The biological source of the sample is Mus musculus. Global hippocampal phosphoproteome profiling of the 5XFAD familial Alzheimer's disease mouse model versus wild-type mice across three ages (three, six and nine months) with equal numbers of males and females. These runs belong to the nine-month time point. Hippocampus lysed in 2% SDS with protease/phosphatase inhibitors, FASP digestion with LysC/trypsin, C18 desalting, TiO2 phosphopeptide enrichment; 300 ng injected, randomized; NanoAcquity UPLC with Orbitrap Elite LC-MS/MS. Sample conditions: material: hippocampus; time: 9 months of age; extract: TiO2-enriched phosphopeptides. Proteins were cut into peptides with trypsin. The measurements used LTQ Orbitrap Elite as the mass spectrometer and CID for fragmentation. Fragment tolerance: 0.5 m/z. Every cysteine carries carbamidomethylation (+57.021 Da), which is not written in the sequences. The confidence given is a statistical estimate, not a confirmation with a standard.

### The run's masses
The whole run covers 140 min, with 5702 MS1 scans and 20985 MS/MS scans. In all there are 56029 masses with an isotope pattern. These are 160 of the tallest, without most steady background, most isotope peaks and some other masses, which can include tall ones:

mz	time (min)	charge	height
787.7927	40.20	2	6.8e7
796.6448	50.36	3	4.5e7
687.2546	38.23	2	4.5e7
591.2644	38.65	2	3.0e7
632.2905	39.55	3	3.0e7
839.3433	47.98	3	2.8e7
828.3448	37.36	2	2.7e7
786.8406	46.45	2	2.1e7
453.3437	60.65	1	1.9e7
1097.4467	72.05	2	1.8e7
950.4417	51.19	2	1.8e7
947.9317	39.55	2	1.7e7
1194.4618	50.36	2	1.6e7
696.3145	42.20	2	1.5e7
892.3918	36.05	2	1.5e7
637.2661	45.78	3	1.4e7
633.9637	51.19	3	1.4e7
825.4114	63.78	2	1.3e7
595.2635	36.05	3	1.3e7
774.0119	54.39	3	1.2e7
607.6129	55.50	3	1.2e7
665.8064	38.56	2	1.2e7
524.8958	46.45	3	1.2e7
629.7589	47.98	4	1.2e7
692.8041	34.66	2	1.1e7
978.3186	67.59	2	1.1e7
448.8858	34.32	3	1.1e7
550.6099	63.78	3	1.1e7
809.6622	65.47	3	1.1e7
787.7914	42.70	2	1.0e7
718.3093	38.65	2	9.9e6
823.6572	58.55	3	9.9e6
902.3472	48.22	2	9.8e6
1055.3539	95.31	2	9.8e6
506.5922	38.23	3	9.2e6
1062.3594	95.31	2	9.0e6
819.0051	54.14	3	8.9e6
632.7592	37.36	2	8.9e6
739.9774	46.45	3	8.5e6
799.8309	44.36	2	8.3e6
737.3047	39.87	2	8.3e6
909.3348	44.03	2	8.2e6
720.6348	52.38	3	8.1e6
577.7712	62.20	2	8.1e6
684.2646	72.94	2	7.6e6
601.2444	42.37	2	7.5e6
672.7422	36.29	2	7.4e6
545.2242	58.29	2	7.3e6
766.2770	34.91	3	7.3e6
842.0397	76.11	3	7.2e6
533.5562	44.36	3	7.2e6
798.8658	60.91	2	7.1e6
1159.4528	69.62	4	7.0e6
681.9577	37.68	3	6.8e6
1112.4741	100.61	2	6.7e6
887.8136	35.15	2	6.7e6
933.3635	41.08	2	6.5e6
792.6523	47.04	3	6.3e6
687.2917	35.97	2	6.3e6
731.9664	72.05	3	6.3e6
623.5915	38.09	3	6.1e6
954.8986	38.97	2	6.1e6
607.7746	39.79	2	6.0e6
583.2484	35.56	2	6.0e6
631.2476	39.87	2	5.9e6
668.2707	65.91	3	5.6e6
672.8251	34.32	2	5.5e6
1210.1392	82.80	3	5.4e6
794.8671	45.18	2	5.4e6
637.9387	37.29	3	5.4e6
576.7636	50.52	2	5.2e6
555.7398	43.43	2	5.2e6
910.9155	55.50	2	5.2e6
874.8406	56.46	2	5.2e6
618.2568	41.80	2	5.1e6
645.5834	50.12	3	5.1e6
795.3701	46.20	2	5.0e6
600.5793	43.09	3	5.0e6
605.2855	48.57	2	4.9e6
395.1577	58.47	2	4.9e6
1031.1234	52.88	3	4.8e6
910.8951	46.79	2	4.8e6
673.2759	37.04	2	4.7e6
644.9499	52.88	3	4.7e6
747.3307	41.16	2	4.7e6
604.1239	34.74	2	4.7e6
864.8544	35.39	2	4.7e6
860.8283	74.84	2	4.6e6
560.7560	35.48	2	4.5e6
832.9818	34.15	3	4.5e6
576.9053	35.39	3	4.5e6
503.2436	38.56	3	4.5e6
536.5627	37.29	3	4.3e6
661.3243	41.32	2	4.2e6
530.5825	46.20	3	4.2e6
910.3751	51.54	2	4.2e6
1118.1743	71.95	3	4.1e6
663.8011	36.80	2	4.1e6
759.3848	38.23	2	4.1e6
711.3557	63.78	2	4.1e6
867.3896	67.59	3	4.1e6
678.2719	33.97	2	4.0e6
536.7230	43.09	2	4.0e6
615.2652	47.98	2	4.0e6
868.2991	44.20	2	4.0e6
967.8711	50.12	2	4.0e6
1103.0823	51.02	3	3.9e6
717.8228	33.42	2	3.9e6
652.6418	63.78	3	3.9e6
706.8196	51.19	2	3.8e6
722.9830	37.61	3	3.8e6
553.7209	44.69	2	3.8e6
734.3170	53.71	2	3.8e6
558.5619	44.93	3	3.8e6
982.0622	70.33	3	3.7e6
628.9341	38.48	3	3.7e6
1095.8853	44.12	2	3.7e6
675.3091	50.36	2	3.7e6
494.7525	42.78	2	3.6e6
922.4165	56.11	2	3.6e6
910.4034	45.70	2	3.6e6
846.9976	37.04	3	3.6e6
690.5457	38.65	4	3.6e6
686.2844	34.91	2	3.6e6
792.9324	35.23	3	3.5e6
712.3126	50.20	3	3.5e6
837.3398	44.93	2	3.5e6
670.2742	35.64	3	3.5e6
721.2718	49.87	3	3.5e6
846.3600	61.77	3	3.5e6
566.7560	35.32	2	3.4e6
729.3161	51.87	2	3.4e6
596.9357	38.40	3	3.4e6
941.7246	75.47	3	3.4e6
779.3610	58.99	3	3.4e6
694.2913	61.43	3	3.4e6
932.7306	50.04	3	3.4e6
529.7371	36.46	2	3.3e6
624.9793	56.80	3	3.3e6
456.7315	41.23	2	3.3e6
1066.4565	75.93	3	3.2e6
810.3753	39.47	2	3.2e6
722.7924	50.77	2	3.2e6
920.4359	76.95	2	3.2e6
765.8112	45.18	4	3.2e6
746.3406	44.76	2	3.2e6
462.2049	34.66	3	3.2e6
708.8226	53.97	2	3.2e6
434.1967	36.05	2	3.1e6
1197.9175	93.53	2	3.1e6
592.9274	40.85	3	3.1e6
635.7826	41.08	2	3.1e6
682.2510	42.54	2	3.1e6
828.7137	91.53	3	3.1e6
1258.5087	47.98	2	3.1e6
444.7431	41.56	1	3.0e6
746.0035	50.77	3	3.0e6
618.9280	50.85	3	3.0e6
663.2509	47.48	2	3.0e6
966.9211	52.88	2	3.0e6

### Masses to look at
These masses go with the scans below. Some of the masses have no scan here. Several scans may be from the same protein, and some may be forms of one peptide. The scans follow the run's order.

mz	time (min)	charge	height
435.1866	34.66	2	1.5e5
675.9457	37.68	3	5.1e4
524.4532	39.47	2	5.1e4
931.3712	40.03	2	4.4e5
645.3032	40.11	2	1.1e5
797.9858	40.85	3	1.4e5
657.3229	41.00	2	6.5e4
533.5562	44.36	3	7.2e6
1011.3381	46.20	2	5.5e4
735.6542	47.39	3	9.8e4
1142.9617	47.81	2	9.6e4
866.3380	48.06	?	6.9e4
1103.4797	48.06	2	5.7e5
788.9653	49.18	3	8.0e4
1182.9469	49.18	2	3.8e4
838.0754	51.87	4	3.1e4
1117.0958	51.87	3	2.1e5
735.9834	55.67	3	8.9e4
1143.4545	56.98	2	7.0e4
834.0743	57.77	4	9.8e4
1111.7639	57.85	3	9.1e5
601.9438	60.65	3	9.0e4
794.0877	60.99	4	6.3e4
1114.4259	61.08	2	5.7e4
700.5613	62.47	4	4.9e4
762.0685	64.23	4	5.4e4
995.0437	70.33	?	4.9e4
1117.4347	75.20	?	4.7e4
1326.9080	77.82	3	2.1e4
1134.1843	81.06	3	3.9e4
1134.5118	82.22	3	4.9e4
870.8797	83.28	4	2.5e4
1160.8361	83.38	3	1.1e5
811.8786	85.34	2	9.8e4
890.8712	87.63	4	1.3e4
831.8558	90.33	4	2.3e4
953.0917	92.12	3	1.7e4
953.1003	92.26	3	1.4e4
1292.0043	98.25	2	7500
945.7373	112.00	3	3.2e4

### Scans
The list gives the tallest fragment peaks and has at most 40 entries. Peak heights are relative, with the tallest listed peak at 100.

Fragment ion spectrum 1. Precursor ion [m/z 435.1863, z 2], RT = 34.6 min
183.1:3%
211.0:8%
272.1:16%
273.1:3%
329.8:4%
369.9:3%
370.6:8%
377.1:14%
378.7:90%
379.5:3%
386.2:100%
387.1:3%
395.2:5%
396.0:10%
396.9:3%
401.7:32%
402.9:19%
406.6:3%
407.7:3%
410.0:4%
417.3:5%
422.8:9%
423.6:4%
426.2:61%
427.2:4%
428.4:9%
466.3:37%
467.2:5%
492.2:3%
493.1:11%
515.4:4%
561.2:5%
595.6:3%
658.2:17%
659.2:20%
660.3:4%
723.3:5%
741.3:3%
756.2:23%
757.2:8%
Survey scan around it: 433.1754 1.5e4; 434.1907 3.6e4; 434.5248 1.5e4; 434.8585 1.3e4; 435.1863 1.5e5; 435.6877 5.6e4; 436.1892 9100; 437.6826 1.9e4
Identified fragments:
prec-H3PO4(2+)	386.2
y6(2+)	378.7
prec-H2O(2+)	426.2
y6	756.2
y5	659.2
y6-H3PO4	658.2
y3	377.1
b4	493.1
y6 iso1	757.2
b2	211.0
y5-H3PO4	561.2
b6	723.3
b4-H3PO4	395.2
y5 iso1	660.3
y4	492.2
a2	183.1
Assignment: LPS[Phospho]DTEK
Est. probability: 99%
Other candidates: -

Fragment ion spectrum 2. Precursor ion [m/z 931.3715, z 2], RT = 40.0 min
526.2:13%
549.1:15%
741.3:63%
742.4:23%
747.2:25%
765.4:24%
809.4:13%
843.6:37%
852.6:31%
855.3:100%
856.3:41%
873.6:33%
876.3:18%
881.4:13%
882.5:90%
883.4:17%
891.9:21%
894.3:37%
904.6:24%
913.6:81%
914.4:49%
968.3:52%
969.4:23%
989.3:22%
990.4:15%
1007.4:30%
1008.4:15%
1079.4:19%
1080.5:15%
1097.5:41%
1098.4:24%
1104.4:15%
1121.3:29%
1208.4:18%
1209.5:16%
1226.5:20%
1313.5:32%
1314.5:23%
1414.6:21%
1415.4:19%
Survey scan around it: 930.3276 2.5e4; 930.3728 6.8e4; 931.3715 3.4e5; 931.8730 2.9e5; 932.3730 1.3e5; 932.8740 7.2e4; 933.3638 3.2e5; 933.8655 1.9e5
Identified fragments:
y7	855.3
prec-H3PO4(2+)	882.5
y6	741.3
y8	968.3
y9	1097.5
y7 iso1	856.3
b9	894.3
y11	1313.5
y15(2+)	852.6
b10	1007.4
b11	1121.3
b8-H2O	747.2
y13(2+) or b8	765.4
y9 iso1	1098.4
y6 iso1	742.4
y8 iso1	969.4
y11 iso1	1314.5
y12	1414.6
y10	1226.5
y12 iso1	1415.4
y9-H2O	1079.4
b12	1208.4
b9-H2O	876.3
b10 iso1	1008.4
b11-NH3	1104.4
y9-H2O iso1	1080.5
b6 or y9(2+)	549.1
y4	526.2
Assignment: SASSDTSEELNSQDS[Phospho]PK
Est. probability: 95%
Other candidates: -

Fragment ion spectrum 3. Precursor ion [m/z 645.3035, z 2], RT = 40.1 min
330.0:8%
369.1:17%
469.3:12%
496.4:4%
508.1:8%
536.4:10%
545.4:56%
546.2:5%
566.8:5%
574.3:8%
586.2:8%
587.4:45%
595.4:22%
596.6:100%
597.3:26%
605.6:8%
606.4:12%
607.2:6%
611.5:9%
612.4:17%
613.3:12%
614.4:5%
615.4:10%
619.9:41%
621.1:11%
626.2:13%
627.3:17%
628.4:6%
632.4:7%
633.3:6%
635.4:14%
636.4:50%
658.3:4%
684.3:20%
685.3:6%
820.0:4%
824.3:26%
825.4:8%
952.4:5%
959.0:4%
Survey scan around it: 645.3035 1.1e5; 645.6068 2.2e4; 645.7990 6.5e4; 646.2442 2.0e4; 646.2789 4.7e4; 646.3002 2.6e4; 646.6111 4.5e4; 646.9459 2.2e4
Identified fragments:
prec-H3PO4(2+)	596.6
y11(2+)	545.4
prec-H2O(2+)	636.4
y7	587.4
y8	684.3
b5	606.4
y11-H2O(2+)	536.4
b6-H3PO4	605.6
y10	952.4
y11-H3PO4(2+)	496.4
Assignment: TVHTS[Phospho]PGGGLGAR
Est. probability: 70%
Other candidates: TVHT[Phospho]SPGGGLGAR (prob. 20%)

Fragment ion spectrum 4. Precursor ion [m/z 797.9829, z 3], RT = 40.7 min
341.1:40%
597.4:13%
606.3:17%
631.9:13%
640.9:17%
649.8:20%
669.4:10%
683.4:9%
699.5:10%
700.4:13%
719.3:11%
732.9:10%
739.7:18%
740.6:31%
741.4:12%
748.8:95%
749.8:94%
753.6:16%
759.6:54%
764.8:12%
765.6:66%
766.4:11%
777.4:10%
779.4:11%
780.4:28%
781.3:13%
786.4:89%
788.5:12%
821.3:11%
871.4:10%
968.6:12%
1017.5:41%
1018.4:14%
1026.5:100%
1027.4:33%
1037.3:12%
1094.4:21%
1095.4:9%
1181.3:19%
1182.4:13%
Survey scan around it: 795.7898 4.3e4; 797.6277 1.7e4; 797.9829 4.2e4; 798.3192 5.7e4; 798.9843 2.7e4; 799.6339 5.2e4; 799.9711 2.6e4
Identified fragments:
b20(2+) or b10	1026.5
b16(2+)	786.4
prec-H3PO4(3+)	765.6
b20-H2O(2+)	1017.5
y3	341.1
b8	780.4
y10	1094.4
b13(2+)	649.8
y11	1181.3
b12(2+) or y12-H3PO4(2+)	606.3
b13-H2O(2+) or y19-H3PO4(3+)	640.9
y11 iso1	1182.4
b12-H2O(2+)	597.4
b8 iso1	781.3
y9	1037.3
y7	821.3
b18-H3PO4(2+)	871.4
b16-H2O(2+)	777.4
b14-H2O(2+)	669.4
y10 iso1	1095.4
Assignment: TGSEHNGPMDGQSGSETS[Phospho]PDPPK
Est. probability: 85%
Other candidates: TGSEHNGPMDGQSGSET[Phospho]SPDPPK (prob. 10%)

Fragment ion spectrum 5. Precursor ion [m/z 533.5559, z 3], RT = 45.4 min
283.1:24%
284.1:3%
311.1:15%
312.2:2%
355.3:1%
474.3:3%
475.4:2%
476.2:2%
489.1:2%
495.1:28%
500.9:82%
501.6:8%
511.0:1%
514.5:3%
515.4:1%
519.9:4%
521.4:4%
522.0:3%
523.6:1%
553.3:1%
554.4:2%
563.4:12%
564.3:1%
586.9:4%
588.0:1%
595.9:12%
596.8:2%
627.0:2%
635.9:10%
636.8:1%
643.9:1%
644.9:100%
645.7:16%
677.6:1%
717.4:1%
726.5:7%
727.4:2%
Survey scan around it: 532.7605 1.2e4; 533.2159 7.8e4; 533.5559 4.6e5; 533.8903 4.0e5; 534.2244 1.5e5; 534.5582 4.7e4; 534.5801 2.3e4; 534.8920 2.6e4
Identified fragments:
y12(2+)	644.9
prec-H3PO4(3+)	500.9
a2	283.1
b2	311.1
y12-H3PO4(2+)	595.9
y11(2+) or b10-H2O(2+)	563.4
y12-H2O(2+)	635.9
y13(2+)	726.5
y10(2+)	519.9
b3	474.3
y11-H3PO4(2+)	514.5
Assignment: FYYSSGSSS[Phospho]PTHAK
Est. probability: 40%
Other candidates: FYYSSGS[Phospho]SSPTHAK (prob. 30%); FYYSS[Phospho]GSSSPTHAK (prob. 10%); FYYSSGSS[Phospho]SPTHAK (prob. 10%)

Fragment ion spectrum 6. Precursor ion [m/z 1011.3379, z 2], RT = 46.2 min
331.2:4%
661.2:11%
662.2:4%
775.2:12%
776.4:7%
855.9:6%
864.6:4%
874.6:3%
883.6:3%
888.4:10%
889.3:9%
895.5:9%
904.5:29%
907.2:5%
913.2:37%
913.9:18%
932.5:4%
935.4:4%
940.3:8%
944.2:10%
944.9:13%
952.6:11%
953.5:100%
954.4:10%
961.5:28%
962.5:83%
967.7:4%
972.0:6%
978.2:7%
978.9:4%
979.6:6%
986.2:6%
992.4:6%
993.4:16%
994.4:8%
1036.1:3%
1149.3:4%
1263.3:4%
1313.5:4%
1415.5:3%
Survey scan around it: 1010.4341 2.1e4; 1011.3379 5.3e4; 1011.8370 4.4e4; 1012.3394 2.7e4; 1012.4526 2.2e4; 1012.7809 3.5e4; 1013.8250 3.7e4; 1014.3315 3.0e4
Identified fragments:
prec-H3PO4(2+)	962.5
y7	775.2
y6	661.2
y8	888.4
y7 iso1	776.4
b8-H3PO4	907.2
b11-H3PO4	1263.3
y11	1313.5
y16(2+)	967.7
b10-H3PO4	1149.3
y15(2+)	932.5
y3	331.2
y6 iso1	662.2
b9-H3PO4	1036.1
Assignment: SAS[Phospho]S[Phospho]DTS[Phospho]EELNSQDSPK
Est. probability: 40%
Other candidates: SAS[Phospho]SDT[Phospho]S[Phospho]EELNSQDSPK (prob. 15%); SASS[Phospho]DT[Phospho]S[Phospho]EELNSQDSPK (prob. 10%); S[Phospho]ASS[Phospho]DTS[Phospho]EELNSQDSPK (prob. 10%); anything else (prob. 25%)

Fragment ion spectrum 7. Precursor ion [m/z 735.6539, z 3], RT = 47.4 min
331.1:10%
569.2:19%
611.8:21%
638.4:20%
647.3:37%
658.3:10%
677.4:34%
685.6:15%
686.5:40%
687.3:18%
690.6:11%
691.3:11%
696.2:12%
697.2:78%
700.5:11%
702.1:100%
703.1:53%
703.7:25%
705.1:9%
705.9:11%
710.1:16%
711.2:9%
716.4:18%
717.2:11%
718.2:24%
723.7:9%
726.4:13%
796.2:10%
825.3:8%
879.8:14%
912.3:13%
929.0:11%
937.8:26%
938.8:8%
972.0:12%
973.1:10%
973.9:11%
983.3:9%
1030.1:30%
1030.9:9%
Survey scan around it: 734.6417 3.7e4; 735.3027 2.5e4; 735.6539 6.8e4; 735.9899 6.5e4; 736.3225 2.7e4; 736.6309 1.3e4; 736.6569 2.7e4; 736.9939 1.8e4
Identified fragments:
b13(2+)	647.3
b22(2+)	1030.1
b20(2+)	937.8
b12(2+)	611.8
b13-H2O(2+)	638.4
y10	912.3
y20(2+) or b20-H2O(2+)	929.0
b8	796.2
y8	658.3
y3 or b3-H2O	331.1
y11	983.3
y9	825.3
Assignment: NHPGSDTSPEAEASS[Phospho]GGGGVALK
Est. probability: 80%
Other candidates: NHPGSDTSPEAEAS[Phospho]SGGGGVALK (prob. 10%)

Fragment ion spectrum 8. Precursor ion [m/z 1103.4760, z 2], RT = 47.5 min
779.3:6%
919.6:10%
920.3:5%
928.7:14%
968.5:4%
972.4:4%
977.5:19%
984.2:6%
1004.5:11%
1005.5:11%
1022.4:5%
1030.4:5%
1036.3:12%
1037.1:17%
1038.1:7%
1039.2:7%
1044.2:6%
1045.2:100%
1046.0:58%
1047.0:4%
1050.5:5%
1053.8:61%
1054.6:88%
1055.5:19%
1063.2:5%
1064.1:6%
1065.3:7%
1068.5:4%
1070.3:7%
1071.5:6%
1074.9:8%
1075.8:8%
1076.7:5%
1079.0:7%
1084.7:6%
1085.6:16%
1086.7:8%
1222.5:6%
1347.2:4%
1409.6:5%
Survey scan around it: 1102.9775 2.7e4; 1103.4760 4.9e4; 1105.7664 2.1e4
Identified fragments:
prec-H3PO4(2+)	1053.8
y21(2+)	977.5
y22-H2O(2+)	1037.1
y13-H3PO4	1085.6
b10-H2O	1004.5
y13-H3PO4 iso1	1086.7
b12	1222.5
b8-NH3	779.3
b10	1022.4
y15	1409.6
Assignment: NHPGSDTSPEAEAS[Phospho]SGGGGVALK isolated at M+1
Est. probability: 50%
Other candidates: NHPGSDTSPEAEASS[Phospho]GGGGVALK isolated at M+1 (prob. 35%)

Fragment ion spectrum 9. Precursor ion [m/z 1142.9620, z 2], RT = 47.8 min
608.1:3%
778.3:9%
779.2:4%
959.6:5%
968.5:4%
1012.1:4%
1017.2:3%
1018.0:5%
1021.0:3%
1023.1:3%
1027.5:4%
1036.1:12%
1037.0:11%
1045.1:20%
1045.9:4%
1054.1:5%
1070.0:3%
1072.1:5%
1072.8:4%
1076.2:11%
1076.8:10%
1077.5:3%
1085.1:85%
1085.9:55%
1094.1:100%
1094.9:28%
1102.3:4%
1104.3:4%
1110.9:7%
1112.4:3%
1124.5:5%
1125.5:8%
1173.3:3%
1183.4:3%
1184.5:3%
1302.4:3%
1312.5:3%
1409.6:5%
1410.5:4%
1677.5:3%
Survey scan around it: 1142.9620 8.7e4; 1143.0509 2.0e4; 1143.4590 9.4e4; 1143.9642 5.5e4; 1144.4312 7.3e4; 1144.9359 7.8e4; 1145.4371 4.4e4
Identified fragments:
prec-H3PO4(2+)	1094.1
b8-H3PO4	778.3
y15	1409.6
b8-H3PO4 iso1	779.2
y21-H3PO4(2+)	968.5
y15 iso1	1410.5
b10	1102.3
b11	1173.3
y17	1677.5
b22-H3PO4(2+)	1021.0
y13	1183.4
y12	1112.4
b12	1302.4
y13 iso1	1184.5
y14	1312.5
Assignment: NHPGSDTS[Phospho]PEAEAS[Phospho]SGGGGVALK
Est. probability: 40%
Other candidates: NHPGSDTS[Phospho]PEAEASS[Phospho]GGGGVALK (prob. 40%); anything else (prob. 20%)

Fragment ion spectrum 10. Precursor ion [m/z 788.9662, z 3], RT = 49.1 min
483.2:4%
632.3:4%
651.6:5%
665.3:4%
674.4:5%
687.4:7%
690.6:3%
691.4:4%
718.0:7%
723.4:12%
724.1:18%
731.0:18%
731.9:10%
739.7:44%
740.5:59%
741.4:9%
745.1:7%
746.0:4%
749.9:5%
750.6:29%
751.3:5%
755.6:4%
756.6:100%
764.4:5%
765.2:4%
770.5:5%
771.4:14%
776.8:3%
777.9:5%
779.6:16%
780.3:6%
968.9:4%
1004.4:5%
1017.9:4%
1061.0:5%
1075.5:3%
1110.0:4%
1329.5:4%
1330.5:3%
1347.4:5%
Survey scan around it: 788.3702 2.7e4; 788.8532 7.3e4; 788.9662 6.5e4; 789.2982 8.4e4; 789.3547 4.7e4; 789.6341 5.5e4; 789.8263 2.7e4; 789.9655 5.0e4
Identified fragments:
prec-H3PO4(3+)	756.6
y16-H3PO4(2+)	779.6
b13(2+)	687.4
b22-H3PO4(2+)	1061.0
y13(2+)	632.3
b20-H3PO4(2+)	968.9
b7-H2O	691.4
b22(2+)	1110.0
b20(2+)	1017.9
y11-H3PO4(2+)	483.2
b11-H3PO4	1075.5
Assignment: NHPGSDTS[Phospho]PEAEAS[Phospho]S[Phospho]GGGGVALK
Est. probability: 70%
Other candidates: NHPGS[Phospho]DTSPEAEAS[Phospho]S[Phospho]GGGGVALK (prob. 15%); anything else (prob. 15%)

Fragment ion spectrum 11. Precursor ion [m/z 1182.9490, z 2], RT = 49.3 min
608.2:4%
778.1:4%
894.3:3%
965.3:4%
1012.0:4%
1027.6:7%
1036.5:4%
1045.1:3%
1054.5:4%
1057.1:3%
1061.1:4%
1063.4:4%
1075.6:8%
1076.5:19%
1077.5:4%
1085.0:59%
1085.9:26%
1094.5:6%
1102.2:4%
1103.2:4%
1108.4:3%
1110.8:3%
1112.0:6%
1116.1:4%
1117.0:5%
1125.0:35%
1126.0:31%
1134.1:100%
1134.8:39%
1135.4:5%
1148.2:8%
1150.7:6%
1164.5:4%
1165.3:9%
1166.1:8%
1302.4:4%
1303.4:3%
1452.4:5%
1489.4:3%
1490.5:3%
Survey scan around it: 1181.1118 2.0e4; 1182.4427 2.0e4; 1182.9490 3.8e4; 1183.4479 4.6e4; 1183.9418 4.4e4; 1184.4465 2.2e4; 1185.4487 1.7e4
Identified fragments:
prec-H3PO4(2+)	1134.1
y13-H3PO4	1165.3
b11-H3PO4	1075.6
y13-H3PO4 iso1	1166.1
y12-H3PO4	1094.5
b22-H3PO4(2+)	1061.1
y11	1063.4
b8-H3PO4	778.1
y11-H3PO4	965.3
b6	608.2
b12	1302.4
b10	1102.2
y10-H3PO4	894.3
b12 iso1	1303.4
Assignment: NHPGSDTS[Phospho]PEAEAS[Phospho]S[Phospho]GGGGVALK
Est. probability: 70%
Other candidates: NHPGSDT[Phospho]SPEAEAS[Phospho]S[Phospho]GGGGVALK (prob. 10%); NHPGS[Phospho]DTSPEAEAS[Phospho]S[Phospho]GGGGVALK (prob. 5%); anything else (prob. 15%)

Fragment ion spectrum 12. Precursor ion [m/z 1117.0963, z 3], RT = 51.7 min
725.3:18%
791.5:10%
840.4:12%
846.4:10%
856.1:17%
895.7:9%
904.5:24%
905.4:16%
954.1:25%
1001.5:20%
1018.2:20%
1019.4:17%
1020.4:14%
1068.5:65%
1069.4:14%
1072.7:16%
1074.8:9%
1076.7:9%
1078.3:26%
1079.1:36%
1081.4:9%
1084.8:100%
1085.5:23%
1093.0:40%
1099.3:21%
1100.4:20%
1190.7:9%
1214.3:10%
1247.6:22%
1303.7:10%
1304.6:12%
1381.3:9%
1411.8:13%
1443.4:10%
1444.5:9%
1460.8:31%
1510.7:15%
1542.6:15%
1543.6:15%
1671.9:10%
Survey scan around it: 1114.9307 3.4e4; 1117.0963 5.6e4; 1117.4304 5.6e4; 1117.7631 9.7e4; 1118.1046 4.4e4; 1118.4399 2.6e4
Identified fragments:
prec-H3PO4(3+)	1084.8
y18(2+)	1068.5
b26-H3PO4(2+)	1460.8
y15(2+)	904.5
y21(2+)	1247.6
b10	1099.3
y9-H3PO4 or y17(2+)	1018.2
b7-H2O	725.3
b8	856.1
b14	1542.6
b14 iso1	1543.6
y26(2+)	1510.7
y24(2+)	1411.8
y14(2+)	840.4
y14-H3PO4(2+)	791.5
b11	1214.3
y22(2+)	1303.7
b13	1443.4
b10-H2O	1081.4
b13 iso1	1444.5
Assignment: AEETPSQLDQDTQVQDM[Oxidation]DEGS[Phospho]DDEEEGQK
Est. probability: 85%
Other candidates: anything else (prob. 15%)

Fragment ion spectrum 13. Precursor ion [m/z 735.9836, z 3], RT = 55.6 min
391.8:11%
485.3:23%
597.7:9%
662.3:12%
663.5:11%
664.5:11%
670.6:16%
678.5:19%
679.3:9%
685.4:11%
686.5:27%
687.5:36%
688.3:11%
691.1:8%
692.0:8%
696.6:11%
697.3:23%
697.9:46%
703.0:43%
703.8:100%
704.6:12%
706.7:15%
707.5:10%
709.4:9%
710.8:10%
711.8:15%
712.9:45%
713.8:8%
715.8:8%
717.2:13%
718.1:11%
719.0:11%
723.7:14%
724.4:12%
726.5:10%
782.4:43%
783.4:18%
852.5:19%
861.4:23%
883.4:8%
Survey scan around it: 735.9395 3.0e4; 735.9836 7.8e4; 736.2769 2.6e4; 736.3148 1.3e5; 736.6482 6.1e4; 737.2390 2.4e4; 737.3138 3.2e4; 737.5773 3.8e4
Identified fragments:
b11(2+)	712.9
prec-H3PO4(3+)	703.0
y7	782.4
b17(3+)	687.5
b14(2+)	861.4
y4	485.3
y7 iso1	783.4
b10(2+)	662.3
y6	685.4
b9(2+)	597.7
y8	883.4
Assignment: KRDS[Phospho]ES[Phospho]ESDETPTVPQLK
Est. probability: 35%
Other candidates: KRDS[Phospho]ESES[Phospho]DETPTVPQLK (prob. 30%); KRDSES[Phospho]ES[Phospho]DETPTVPQLK (prob. 20%); anything else (prob. 15%)

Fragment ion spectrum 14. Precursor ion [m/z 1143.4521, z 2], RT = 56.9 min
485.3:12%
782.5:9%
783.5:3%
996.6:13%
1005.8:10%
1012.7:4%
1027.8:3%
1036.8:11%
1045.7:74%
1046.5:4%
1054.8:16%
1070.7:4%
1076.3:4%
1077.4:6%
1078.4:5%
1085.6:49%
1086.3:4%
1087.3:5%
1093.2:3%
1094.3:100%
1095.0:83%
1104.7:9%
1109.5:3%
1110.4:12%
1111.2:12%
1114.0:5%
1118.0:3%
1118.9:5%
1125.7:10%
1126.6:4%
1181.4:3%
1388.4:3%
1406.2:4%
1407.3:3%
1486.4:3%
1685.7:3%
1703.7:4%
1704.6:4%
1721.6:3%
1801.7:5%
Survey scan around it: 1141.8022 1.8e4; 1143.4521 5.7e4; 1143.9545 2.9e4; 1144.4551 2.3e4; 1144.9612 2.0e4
Identified fragments:
prec-H3PO4(2+)	1094.3
y4	485.3
y7	782.5
b14	1801.7
b14-H3PO4 iso1	1704.6
b14-H3PO4	1703.7
b13-NH3	1685.7
y7 iso1	783.5
b11-H2O	1486.4
y10-H3PO4	1109.5
Assignment: KRDS[Phospho]ESES[Phospho]DET[Phospho]PTVPQLK
Est. probability: 30%
Other candidates: KRDSES[Phospho]ES[Phospho]DET[Phospho]PTVPQLK (prob. 30%); KRDS[Phospho]ES[Phospho]ES[Phospho]DETPTVPQLK (prob. 15%); KRDS[Phospho]ES[Phospho]ESDET[Phospho]PTVPQLK (prob. 10%); anything else (prob. 15%)

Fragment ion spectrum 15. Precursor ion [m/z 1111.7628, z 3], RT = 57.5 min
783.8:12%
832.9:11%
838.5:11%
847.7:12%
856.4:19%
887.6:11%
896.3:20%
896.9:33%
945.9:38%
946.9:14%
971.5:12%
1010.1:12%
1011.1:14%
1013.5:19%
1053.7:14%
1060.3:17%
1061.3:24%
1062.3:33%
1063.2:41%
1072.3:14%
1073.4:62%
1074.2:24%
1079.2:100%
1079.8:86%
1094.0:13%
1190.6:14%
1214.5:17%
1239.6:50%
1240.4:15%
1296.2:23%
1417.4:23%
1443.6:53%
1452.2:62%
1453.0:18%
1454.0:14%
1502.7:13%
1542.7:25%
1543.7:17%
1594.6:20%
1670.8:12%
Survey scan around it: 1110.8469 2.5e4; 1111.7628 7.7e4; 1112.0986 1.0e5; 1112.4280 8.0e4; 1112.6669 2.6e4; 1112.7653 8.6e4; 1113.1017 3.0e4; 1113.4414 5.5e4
Against scan 12, the neutral mass is about 16.00 Da lighter. The peaks in common include that scan's b8, b11, b13 and b14. Moved by the same mass, divided by the ion's charge: scan 12's y15(2+) to 896.3, y18(2+) to 1060.3, y21(2+) to 1239.6, y26(2+) to 1502.7.
Identified fragments:
prec-H3PO4(3+)	1079.2
y25(2+)	1452.2
b13	1443.6
y21(2+)	1239.6
y16(2+)	945.9
b14	1542.7
y12	1417.4
y22(2+)	1296.2
y15(2+)	896.3
b8	856.4
b14 iso1	1543.7
y18(2+)	1060.3
b11	1214.5
y21-H3PO4(2+)	1190.6
y26(2+)	1502.7
b9	971.5
y17(2+)	1010.1
b15	1670.8
Assignment: AEETPSQLDQDTQVQDMDEGS[Phospho]DDEEEGQK
Est. probability: 90%
Other candidates: -

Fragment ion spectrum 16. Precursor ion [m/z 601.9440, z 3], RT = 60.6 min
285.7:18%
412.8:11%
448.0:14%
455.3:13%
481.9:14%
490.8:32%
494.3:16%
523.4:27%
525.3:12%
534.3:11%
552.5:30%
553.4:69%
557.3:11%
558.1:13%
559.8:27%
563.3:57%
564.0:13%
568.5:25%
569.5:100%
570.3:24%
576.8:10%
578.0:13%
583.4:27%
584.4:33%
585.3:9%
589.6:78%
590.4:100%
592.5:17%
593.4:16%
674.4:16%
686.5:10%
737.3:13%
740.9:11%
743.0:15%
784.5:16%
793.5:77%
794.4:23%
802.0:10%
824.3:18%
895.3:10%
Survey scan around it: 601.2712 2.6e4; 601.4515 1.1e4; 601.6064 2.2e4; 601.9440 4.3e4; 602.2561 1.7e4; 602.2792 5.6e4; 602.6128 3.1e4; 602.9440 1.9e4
Identified fragments:
prec-H3PO4(3+)	569.5
b10(2+)	490.8
y7	824.3
y5(2+)	285.7
y12(2+)	674.4
b10-H2O(2+)	481.9
y6	737.3
b9(2+) or y4-H2O	455.3
b11-H2O(2+)	525.3
y7(2+)	412.8
b11(2+)	534.3
y15(2+)	802.0
y8	895.3
y11-H3PO4(2+)	576.8
Assignment: SNGPTPELLASS[Phospho]PPDNK
Est. probability: 85%
Other candidates: anything else (prob. 15%)

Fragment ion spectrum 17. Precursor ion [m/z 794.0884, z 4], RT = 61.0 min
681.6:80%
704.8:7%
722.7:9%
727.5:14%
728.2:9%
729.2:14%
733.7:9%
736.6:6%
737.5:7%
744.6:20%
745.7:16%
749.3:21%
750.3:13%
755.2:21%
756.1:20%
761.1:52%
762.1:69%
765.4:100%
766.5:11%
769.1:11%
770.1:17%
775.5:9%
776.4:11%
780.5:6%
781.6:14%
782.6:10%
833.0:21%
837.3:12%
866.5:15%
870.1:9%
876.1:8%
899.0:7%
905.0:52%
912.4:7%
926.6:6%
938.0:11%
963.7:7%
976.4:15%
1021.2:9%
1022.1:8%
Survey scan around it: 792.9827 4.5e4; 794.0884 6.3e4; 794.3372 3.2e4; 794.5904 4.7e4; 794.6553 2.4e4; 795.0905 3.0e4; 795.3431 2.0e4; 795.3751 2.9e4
Identified fragments:
y17(3+)	681.6
y23(3+)	905.0
Assignment: CSDVSELSSS[Phospho]PPGPYHQEPYMSKPEER
Est. probability: 40%
Other candidates: CS[Phospho]DVSELSSSPPGPYHQEPYMSKPEER (prob. 15%); CSDVS[Phospho]ELSSSPPGPYHQEPYMSKPEER (prob. 15%); CSDVSELSS[Phospho]SPPGPYHQEPYMSKPEER (prob. 5%); anything else (prob. 25%)

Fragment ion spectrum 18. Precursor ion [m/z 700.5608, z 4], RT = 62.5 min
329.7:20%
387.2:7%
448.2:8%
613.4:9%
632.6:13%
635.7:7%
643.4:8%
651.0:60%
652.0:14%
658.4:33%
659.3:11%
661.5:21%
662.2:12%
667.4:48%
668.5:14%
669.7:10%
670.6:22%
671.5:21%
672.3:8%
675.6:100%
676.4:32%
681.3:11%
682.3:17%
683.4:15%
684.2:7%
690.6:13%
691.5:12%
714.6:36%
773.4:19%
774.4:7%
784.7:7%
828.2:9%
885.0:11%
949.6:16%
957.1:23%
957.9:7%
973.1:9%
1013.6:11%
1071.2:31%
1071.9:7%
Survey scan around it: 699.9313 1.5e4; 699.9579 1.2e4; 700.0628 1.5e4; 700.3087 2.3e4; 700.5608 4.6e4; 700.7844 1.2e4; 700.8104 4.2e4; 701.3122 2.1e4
Identified fragments:
prec-H3PO4(4+)	675.6
b21(3+)	714.6
y6	658.4
b21(2+)	1071.2
b19(2+)	957.1
y6(2+)	329.7
y7	773.4
b17(2+)	885.0
y6 iso1	659.3
b20(2+) or y10-NH3	1013.6
y4	448.2
b23(3+)	784.7
y7(2+)	387.2
y7 iso1	774.4
Assignment: TAAPS[Phospho]PDRRDSAS[Phospho]PGAASGLDPLDSAR isolated at M+1
Est. probability: 30%
Other candidates: T[Phospho]AAPSPDRRDSAS[Phospho]PGAASGLDPLDSAR isolated at M+1 (prob. 5%); TAAPS[Phospho]PDRRDS[Phospho]ASPGAASGLDPLDSAR isolated at M+1 (prob. 5%); TAAPSPDRRDSAS[Phospho]PGAAS[Phospho]GLDPLDSAR isolated at M+1 (prob. 5%); anything else (prob. 55%)

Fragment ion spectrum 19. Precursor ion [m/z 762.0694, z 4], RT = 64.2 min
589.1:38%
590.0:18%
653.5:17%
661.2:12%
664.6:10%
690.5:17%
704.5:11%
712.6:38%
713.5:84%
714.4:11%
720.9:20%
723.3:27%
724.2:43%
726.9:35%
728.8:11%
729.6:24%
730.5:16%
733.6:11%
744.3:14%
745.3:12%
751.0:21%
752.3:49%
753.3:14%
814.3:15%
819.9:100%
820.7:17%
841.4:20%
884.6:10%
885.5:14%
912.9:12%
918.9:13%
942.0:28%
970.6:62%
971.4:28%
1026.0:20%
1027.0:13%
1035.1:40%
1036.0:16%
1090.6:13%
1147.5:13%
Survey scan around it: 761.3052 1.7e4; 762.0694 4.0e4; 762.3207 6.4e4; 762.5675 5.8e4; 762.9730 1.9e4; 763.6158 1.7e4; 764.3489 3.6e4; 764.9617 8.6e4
Identified fragments:
y21(3+)	819.9
y17(2+)	970.6
b6	752.3
y18(2+)	1035.1
b5	589.1
y16(2+)	942.0
y14(2+)	841.4
b5 iso1	590.0
y18(3+)	690.5
b6 iso1	753.3
y20(2+)	1147.5
y24(3+)	918.9
Assignment: MCVVVYPQEGNSGAEET[Phospho]TDDLEEQHK
Est. probability: 40%
Other candidates: MCVVVYPQEGNSGAEETT[Phospho]DDLEEQHK (prob. 35%); MCVVVYPQEGNS[Phospho]GAEETTDDLEEQHK (prob. 15%)

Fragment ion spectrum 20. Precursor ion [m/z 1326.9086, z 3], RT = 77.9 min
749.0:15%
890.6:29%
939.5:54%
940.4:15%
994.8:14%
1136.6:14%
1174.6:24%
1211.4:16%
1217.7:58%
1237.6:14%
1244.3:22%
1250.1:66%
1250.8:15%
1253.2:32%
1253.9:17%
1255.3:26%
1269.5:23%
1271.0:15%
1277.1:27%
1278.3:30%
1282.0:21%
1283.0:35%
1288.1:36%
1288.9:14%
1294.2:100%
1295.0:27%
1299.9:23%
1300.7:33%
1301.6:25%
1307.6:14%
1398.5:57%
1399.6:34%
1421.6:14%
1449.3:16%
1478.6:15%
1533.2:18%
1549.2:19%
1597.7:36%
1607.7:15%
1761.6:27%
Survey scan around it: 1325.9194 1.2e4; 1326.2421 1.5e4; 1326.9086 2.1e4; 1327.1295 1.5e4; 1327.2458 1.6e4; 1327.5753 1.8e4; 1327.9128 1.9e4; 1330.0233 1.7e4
Identified fragments:
prec-H3PO4(3+)	1294.2
y32(3+)	1250.1
y31(3+)	1217.7
y15(2+)	939.5
y27-H2O(2+)	1597.7
y21(2+)	1253.2
y15-H3PO4(2+)	890.6
y30(2+)	1761.6
y30(3+)	1174.6
b23(2+)	1299.9
y26-H2O(2+)	1533.2
y24(2+)	1449.3
y13-H3PO4(2+)	749.0
b23-H3PO4(2+)	1250.8
Assignment: ETPEPLVEEGPQS[Phospho]PEGESQPWLTDDADQRS[Phospho]PLQR isolated at M+1
Est. probability: 15%
Other candidates: ETPEPLVEEGPQS[Phospho]PEGESQ[Deamidated]PWLTDDADQRS[Phospho]PLQR (prob. 10%); ETPEPLVEEGPQS[Phospho]PEGESQPWLTDDADQRS[Phospho]PLQ[Deamidated]R (prob. 10%); ETPEPLVEEGPQS[Phospho]PEGESQPWLTDDADQ[Deamidated]RS[Phospho]PLQR (prob. 10%); anything else (prob. 55%)

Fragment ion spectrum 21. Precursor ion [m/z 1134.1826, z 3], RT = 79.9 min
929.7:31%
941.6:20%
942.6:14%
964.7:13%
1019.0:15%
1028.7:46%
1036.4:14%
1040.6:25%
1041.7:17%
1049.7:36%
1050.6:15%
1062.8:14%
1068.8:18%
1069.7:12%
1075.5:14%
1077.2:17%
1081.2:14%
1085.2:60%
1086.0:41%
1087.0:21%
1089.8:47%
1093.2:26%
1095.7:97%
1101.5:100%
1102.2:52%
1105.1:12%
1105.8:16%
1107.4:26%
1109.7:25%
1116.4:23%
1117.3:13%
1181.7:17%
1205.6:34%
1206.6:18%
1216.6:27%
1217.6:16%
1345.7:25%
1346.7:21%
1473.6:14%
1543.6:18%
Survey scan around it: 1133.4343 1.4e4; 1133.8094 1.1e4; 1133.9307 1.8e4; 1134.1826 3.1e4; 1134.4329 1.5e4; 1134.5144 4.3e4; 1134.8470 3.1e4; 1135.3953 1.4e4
Identified fragments:
prec-H3PO4(3+)	1101.5
y19(2+)	1028.7
b21-H3PO4(2+)	1049.7
y11	1205.6
y17(2+)	929.7
b12	1216.6
y20(2+)	1093.2
b13	1345.7
b13 iso1	1346.7
y9	941.6
y11 iso1	1206.6
b23-H3PO4(2+)	1181.7
b12 iso1	1217.6
y13	1473.6
y9 iso1	942.6
b19(2+)	964.7
Assignment: RDTSSNDINGGVEPTPSTVST[Phospho]PS[Phospho]PSADLLGLR
Est. probability: 25%
Other candidates: RDTSSNDINGGVEPTPSTVS[Phospho]TPS[Phospho]PSADLLGLR (prob. 20%); anything else (prob. 55%)

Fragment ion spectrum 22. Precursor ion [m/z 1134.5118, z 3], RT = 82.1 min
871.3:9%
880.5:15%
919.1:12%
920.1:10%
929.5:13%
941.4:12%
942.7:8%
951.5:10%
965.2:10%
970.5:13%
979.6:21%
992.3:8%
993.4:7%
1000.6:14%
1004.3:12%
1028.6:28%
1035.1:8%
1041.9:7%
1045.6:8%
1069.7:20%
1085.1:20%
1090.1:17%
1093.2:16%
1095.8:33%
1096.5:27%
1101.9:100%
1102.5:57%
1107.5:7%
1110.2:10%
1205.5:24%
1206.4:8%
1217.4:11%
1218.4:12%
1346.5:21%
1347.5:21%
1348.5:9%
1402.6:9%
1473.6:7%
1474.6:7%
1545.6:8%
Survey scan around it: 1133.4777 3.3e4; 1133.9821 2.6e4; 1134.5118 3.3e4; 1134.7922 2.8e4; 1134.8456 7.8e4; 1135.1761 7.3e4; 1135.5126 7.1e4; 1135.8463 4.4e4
Identified fragments:
prec-H3PO4(3+)	1101.9
y10 or y19(2+)	1028.6
b13 iso1	1347.5
b13	1346.5
b21-H3PO4(2+)	1090.1
y20(2+)	1093.2
y17-H3PO4(2+)	880.5
y17(2+)	929.5
y9	941.4
b9	1004.3
b12	1217.4
b8-H2O	871.3
y11-H2O	1107.5
y14-H2O	1474.6
Assignment: RDTSSNDIN[Deamidated]GGVEPTPST[Phospho]VST[Phospho]PSPSADLLGLR
Est. probability: 35%
Other candidates: RDTSSNDINGGVEPTPSTVST[Phospho]PS[Phospho]PSADLLGLR isolated at M+1 (prob. 15%); RDTSSNDINGGVEPTPSTVS[Phospho]TPS[Phospho]PSADLLGLR isolated at M+1 (prob. 5%); anything else (prob. 45%)

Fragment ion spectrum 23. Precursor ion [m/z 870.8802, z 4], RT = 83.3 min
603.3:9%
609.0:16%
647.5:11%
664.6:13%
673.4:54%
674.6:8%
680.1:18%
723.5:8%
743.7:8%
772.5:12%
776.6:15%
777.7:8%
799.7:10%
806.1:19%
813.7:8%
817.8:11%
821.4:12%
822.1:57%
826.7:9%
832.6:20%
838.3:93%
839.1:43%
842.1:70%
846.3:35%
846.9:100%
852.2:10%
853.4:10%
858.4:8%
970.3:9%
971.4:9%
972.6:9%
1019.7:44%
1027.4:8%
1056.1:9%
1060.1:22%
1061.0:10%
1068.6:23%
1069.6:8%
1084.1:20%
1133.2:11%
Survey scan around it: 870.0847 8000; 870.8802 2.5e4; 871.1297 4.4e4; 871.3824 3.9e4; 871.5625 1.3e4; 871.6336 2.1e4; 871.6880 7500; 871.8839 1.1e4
Identified fragments: nothing assigned
Assignment: unassigned

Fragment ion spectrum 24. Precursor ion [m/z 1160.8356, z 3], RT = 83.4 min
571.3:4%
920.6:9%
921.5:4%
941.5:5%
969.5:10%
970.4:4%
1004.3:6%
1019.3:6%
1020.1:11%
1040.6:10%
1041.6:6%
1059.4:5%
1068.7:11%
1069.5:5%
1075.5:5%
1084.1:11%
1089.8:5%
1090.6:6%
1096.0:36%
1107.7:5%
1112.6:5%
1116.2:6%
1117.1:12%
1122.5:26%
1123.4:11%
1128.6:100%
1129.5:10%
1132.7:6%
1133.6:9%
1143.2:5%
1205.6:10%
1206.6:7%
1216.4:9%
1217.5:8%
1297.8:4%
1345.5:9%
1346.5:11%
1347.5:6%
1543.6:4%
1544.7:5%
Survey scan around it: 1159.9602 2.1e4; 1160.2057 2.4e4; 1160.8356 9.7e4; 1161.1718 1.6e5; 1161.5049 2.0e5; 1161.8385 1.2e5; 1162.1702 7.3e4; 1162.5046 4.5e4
Identified fragments:
prec-H3PO4(3+)	1128.6
y19(2+)	1068.7
y20-H3PO4(2+)	1084.1
y18(2+)	1020.1
y11	1205.6
y17(2+)	969.5
b13	1345.5
b12	1216.4
y17-H3PO4(2+) or y16(2+)	920.6
b12 iso1	1217.5
y11 iso1	1206.6
y20(2+)	1132.7
b19(2+)	1004.3
y19-H3PO4(2+)	1019.3
b21-H3PO4(2+)	1089.8
y9	941.5
y19-H2O(2+)	1059.4
b15	1543.6
y5	571.3
Assignment: RDTSSNDINGGVEPTPS[Phospho]TVST[Phospho]PS[Phospho]PSADLLGLR
Est. probability: 15%
Other candidates: RDTSSNDINGGVEPTPS[Phospho]TVS[Phospho]TPS[Phospho]PSADLLGLR (prob. 10%); RDTSSNDINGGVEPT[Phospho]PSTVST[Phospho]PS[Phospho]PSADLLGLR (prob. 10%); RDTSSNDINGGVEPTPSTVS[Phospho]T[Phospho]PS[Phospho]PSADLLGLR (prob. 10%); anything else (prob. 55%)

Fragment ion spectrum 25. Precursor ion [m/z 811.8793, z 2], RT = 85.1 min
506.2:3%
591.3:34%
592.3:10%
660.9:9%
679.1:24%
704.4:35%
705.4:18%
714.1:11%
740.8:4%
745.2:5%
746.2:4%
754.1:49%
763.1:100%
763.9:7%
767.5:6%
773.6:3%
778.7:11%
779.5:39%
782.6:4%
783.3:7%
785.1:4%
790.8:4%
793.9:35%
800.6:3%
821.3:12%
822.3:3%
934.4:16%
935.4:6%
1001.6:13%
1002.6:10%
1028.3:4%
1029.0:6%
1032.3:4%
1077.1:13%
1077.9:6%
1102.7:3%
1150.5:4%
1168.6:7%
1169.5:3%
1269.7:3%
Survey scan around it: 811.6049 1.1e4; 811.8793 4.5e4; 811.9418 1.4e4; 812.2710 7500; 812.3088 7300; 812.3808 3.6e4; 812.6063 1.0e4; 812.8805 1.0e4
Identified fragments:
prec-H3PO4(2+)	763.1
y6	704.4
y5	591.3
y12(2+)	679.1
y6 iso1	705.4
b9-H3PO4	934.4
y9	1001.6
b8-H3PO4	821.3
y9 iso1	1002.6
y5 iso1	592.3
y10	1168.6
b9-H3PO4 iso1	935.4
b9	1032.3
y10-H2O	1150.5
b8-H3PO4 iso1	822.3
b11-H3PO4	1102.7
y7-NH3	800.6
y10 iso1	1169.5
y11	1269.7
Assignment: S[Phospho]VSTS[Phospho]PSILPAYLK
Est. probability: 85%
Other candidates: anything else (prob. 15%)

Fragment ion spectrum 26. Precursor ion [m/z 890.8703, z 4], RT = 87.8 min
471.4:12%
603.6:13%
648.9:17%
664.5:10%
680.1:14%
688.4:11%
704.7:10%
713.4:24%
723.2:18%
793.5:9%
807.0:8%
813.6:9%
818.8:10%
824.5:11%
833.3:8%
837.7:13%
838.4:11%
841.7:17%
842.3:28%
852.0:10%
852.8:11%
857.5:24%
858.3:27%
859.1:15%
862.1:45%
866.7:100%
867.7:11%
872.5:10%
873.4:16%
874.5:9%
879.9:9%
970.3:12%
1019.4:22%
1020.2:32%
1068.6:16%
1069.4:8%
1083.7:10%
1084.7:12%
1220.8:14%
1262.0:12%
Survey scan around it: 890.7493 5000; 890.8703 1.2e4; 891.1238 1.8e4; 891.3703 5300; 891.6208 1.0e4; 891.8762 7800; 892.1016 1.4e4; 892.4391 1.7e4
Identified fragments: nothing assigned
Assignment: no peptide assigned

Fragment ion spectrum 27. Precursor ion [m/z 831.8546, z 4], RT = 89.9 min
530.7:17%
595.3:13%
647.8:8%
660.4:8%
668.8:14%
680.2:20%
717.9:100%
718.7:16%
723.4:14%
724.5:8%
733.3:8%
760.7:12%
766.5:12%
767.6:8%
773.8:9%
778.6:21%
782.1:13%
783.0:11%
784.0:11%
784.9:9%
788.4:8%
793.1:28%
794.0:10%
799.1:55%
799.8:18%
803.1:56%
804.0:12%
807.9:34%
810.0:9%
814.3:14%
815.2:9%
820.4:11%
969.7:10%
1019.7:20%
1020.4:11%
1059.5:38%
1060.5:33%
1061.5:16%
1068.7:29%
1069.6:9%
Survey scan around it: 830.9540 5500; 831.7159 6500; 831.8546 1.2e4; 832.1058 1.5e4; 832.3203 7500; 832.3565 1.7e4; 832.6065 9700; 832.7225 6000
Identified fragments: nothing assigned
Assignment: no confident match

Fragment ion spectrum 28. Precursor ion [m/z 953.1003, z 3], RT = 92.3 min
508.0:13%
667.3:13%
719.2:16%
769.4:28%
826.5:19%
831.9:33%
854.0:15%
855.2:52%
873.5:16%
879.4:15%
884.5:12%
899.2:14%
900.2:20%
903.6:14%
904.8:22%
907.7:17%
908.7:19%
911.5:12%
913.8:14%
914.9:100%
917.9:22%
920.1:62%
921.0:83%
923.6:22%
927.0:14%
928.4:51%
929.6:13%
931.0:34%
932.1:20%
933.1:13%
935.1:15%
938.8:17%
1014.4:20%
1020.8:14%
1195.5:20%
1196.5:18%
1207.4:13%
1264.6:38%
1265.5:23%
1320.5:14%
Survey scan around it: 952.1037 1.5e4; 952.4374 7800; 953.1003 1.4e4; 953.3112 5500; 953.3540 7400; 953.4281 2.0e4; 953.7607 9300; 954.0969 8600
Identified fragments:
prec-H3PO4(3+)	920.1
y22(2+)	1264.6
y17(2+)	931.0
b14(2+)	831.9
y14(2+)	769.4
y10	1014.4
y11	1195.5
y11 iso1	1196.5
y7	719.2
b15-H3PO4(2+) or y16-H2O(2+)	873.5
b11	1320.5
b18-H3PO4(2+) or b17(2+)	1020.8
b8-H3PO4	899.2
y10(2+)	508.0
b10	1207.4
Assignment: SLEPCDNT[Phospho]PIIDNIT[Phospho]PVVDGISAEK
Est. probability: 70%
Other candidates: S[Phospho]LEPCDNTPIIDNIT[Phospho]PVVDGISAEK (prob. 20%)

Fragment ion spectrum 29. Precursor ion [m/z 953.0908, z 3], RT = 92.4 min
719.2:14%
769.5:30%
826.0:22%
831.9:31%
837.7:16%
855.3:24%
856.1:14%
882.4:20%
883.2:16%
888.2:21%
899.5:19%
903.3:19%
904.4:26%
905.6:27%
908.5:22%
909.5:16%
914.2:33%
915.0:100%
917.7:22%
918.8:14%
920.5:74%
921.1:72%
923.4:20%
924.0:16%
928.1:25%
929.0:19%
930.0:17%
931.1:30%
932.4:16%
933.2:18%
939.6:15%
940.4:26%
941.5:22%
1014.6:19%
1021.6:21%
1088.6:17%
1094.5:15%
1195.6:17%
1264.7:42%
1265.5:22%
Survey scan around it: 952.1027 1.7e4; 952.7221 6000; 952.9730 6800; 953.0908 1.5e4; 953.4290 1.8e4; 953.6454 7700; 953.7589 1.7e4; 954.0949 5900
Identified fragments:
prec-H3PO4(3+)	920.5
y22(2+)	1264.7
b14(2+)	831.9
y17(2+)	931.1
y14(2+)	769.5
y15(2+)	826.0
y18(2+)	1021.6
y16(2+) or y17-H3PO4(2+)	882.4
y10	1014.6
y9-H2O or b8-H3PO4	899.5
y11	1195.6
b9	1094.5
y7	719.2
Assignment: SLEPCDNT[Phospho]PIIDNIT[Phospho]PVVDGISAEK
Est. probability: 60%
Other candidates: S[Phospho]LEPCDNTPIIDNIT[Phospho]PVVDGISAEK (prob. 20%); SLEPCDNT[Phospho]PIIDNITPVVDGIS[Phospho]AEK (prob. 5%)

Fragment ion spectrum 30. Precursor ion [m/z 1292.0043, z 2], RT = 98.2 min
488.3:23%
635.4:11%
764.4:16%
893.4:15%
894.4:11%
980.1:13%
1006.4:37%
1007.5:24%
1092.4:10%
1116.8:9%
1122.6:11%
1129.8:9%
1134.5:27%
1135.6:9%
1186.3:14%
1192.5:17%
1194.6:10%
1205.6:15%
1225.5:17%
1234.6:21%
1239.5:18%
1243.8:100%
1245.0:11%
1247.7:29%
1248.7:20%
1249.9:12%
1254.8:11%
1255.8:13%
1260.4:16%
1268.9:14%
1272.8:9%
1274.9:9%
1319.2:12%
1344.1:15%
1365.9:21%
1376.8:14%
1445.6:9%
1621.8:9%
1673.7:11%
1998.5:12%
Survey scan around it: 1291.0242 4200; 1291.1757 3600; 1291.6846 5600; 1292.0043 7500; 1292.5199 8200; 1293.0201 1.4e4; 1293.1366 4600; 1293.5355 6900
Identified fragments: nothing assigned
Assignment: no confident match

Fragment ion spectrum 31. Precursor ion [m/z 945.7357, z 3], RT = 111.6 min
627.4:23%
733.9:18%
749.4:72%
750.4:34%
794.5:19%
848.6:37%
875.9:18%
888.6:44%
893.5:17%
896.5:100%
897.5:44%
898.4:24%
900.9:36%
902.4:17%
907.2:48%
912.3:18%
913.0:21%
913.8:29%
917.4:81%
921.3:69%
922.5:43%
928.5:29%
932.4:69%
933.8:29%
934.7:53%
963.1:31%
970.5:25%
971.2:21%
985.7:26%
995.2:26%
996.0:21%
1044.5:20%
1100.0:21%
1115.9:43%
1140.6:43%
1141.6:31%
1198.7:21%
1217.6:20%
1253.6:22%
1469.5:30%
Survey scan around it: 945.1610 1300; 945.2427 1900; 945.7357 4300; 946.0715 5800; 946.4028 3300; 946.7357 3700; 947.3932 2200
Identified fragments:
y8	896.5
y7	749.4
b16-H3PO4(2+)	921.3
y8 iso1	897.5
y10	1140.6
b14(2+)	848.6
y7 iso1	750.4
y10 iso1	1141.6
b12	1469.5
b17-H3PO4(2+)	995.2
b16(2+)	970.5
y11(2+)	627.4
y11	1253.6
prec-H3PO4(3+)	913.0
Assignment: ES[Phospho]ETFSDSS[Phospho]PIEIIDEFPTFVSAK
Est. probability: 25%
Other candidates: ESETFS[Phospho]DSS[Phospho]PIEIIDEFPTFVSAK (prob. 20%); ESETFSDS[Phospho]S[Phospho]PIEIIDEFPTFVSAK (prob. 20%); ESET[Phospho]FSDSS[Phospho]PIEIIDEFPTFVSAK (prob. 10%); anything else (prob. 25%)

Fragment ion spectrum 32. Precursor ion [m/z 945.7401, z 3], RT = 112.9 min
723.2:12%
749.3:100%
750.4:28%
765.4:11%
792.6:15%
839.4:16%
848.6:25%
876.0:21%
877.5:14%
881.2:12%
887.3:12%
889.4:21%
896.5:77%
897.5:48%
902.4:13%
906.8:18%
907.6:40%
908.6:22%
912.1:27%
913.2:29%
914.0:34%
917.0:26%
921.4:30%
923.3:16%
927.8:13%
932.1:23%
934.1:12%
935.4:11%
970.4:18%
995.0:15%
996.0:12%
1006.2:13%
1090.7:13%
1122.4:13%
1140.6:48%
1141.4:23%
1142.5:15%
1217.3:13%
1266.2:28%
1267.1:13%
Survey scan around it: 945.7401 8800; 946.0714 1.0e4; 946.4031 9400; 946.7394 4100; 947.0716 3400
Identified fragments:
y7	749.3
y8	896.5
y8 iso1	897.5
y10	1140.6
b16-H3PO4(2+)	921.4
prec-H3PO4(3+)	913.2
y7 iso1	750.4
b21(2+)	1266.2
b14(2+)	848.6
y10 iso1	1141.4
b16(2+)	970.4
b17-H3PO4(2+)	995.0
Assignment: ES[Phospho]ETFSDSS[Phospho]PIEIIDEFPTFVSAK
Est. probability: 15%
Other candidates: ESETFS[Phospho]DSS[Phospho]PIEIIDEFPTFVSAK (prob. 10%); ESETFSDS[Phospho]S[Phospho]PIEIIDEFPTFVSAK (prob. 10%); ESET[Phospho]FSDSS[Phospho]PIEIIDEFPTFVSAK (prob. 5%); anything else (prob. 60%)

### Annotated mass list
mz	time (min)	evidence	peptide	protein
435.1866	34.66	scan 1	LPS[Phospho]DTEK	Rtn4
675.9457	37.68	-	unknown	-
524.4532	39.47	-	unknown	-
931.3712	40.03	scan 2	SASSDTSEELNSQDS[Phospho]PK	Nherf1
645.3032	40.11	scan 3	TVHTS[Phospho]PGGGLGAR (site uncertain)	Plppr4
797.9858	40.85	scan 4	TGSEHNGPMDGQSGSETS[Phospho]PDPPK (site uncertain)	Hspa4l
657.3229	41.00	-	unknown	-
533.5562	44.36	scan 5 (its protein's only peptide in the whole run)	FYYSSGSSS[Phospho]PTHAK (site uncertain)	Cldn11 (rests on one peptide)
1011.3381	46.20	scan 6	SAS[Phospho]S[Phospho]DTS[Phospho]EELNSQDSPK (only a guess)	Nherf1, if the peptide is right
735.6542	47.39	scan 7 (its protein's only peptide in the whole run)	NHPGSDTSPEAEASS[Phospho]GGGGVALK (site uncertain)	Slc7a8 (rests on one peptide)
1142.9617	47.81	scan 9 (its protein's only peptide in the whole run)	NHPGSDTS[Phospho]PEAEAS[Phospho]SGGGGVALK (only a guess)	Slc7a8, if the peptide is right (rests on one peptide)
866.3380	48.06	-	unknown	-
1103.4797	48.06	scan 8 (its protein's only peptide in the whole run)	NHPGSDTSPEAEAS[Phospho]SGGGGVALK isolated at M+1 (site uncertain)	Slc7a8 (rests on one peptide)
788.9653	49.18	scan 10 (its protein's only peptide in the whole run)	NHPGSDTS[Phospho]PEAEAS[Phospho]S[Phospho]GGGGVALK (uncertain)	Slc7a8, if the peptide is right (rests on one peptide)
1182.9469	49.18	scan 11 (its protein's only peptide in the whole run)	NHPGSDTS[Phospho]PEAEAS[Phospho]S[Phospho]GGGGVALK (site uncertain)	Slc7a8 (rests on one peptide)
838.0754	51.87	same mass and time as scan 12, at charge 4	AEETPSQLDQDTQVQDM[Oxidation]DEGS[Phospho]DDEEEGQK	Sf3a1
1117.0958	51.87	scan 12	AEETPSQLDQDTQVQDM[Oxidation]DEGS[Phospho]DDEEEGQK	Sf3a1
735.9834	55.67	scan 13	KRDS[Phospho]ES[Phospho]ESDETPTVPQLK (site uncertain)	Dkc1
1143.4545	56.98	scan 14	KRDS[Phospho]ESES[Phospho]DET[Phospho]PTVPQLK (site uncertain)	Dkc1
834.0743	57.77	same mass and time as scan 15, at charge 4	AEETPSQLDQDTQVQDMDEGS[Phospho]DDEEEGQK	Sf3a1
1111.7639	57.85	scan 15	AEETPSQLDQDTQVQDMDEGS[Phospho]DDEEEGQK	Sf3a1
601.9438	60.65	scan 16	SNGPTPELLASS[Phospho]PPDNK	Farp1
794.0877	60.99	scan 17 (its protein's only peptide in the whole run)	CSDVSELSSS[Phospho]PPGPYHQEPYMSKPEER (only a guess)	Prkab1, if the peptide is right (rests on one peptide)
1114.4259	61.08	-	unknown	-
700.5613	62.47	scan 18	TAAPS[Phospho]PDRRDSAS[Phospho]PGAASGLDPLDSAR isolated at M+1 (only a guess)	Hcn2, if the peptide is right
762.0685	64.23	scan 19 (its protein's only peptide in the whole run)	MCVVVYPQEGNSGAEET[Phospho]TDDLEEQHK (site uncertain)	Slc7a8 (rests on one peptide)
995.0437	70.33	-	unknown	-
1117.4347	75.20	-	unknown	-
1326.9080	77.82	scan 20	ETPEPLVEEGPQS[Phospho]PEGESQPWLTDDADQRS[Phospho]PLQR isolated at M+1 (only a guess)	Cracd, if the peptide is right
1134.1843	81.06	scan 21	RDTSSNDINGGVEPTPSTVST[Phospho]PS[Phospho]PSADLLGLR (only a guess)	Ap2a1, if the peptide is right
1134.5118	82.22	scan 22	RDTSSNDIN[Deamidated]GGVEPTPST[Phospho]VST[Phospho]PSPSADLLGLR (only a guess)	Ap2a1, if the peptide is right
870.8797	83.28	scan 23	unknown	-
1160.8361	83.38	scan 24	RDTSSNDINGGVEPTPS[Phospho]TVST[Phospho]PS[Phospho]PSADLLGLR (only a guess)	Ap2a1, if the peptide is right
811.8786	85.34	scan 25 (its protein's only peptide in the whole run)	S[Phospho]VSTS[Phospho]PSILPAYLK	Gprin3 (rests on one peptide)
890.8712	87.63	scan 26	unknown	-
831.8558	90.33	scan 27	unknown	-
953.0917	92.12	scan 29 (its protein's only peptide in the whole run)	SLEPCDNT[Phospho]PIIDNIT[Phospho]PVVDGISAEK (site uncertain)	Kif5c (rests on one peptide)
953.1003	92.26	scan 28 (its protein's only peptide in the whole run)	SLEPCDNT[Phospho]PIIDNIT[Phospho]PVVDGISAEK (site uncertain)	Kif5c (rests on one peptide)
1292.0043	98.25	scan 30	unknown	-
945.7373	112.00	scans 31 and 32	ES[Phospho]ETFSDSS[Phospho]PIEIIDEFPTFVSAK (only a guess)	Rtn4, if the peptide is right

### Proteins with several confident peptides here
- Scans 7, 8, 11 and 19: 2 peptides of Large neutral amino acids transporter small subunit 2 (Slc7a8, Q9QXW9). These scans cover residues 14-36 and 489-514 of its 531 residues. Scans 9 and 10 may belong here too.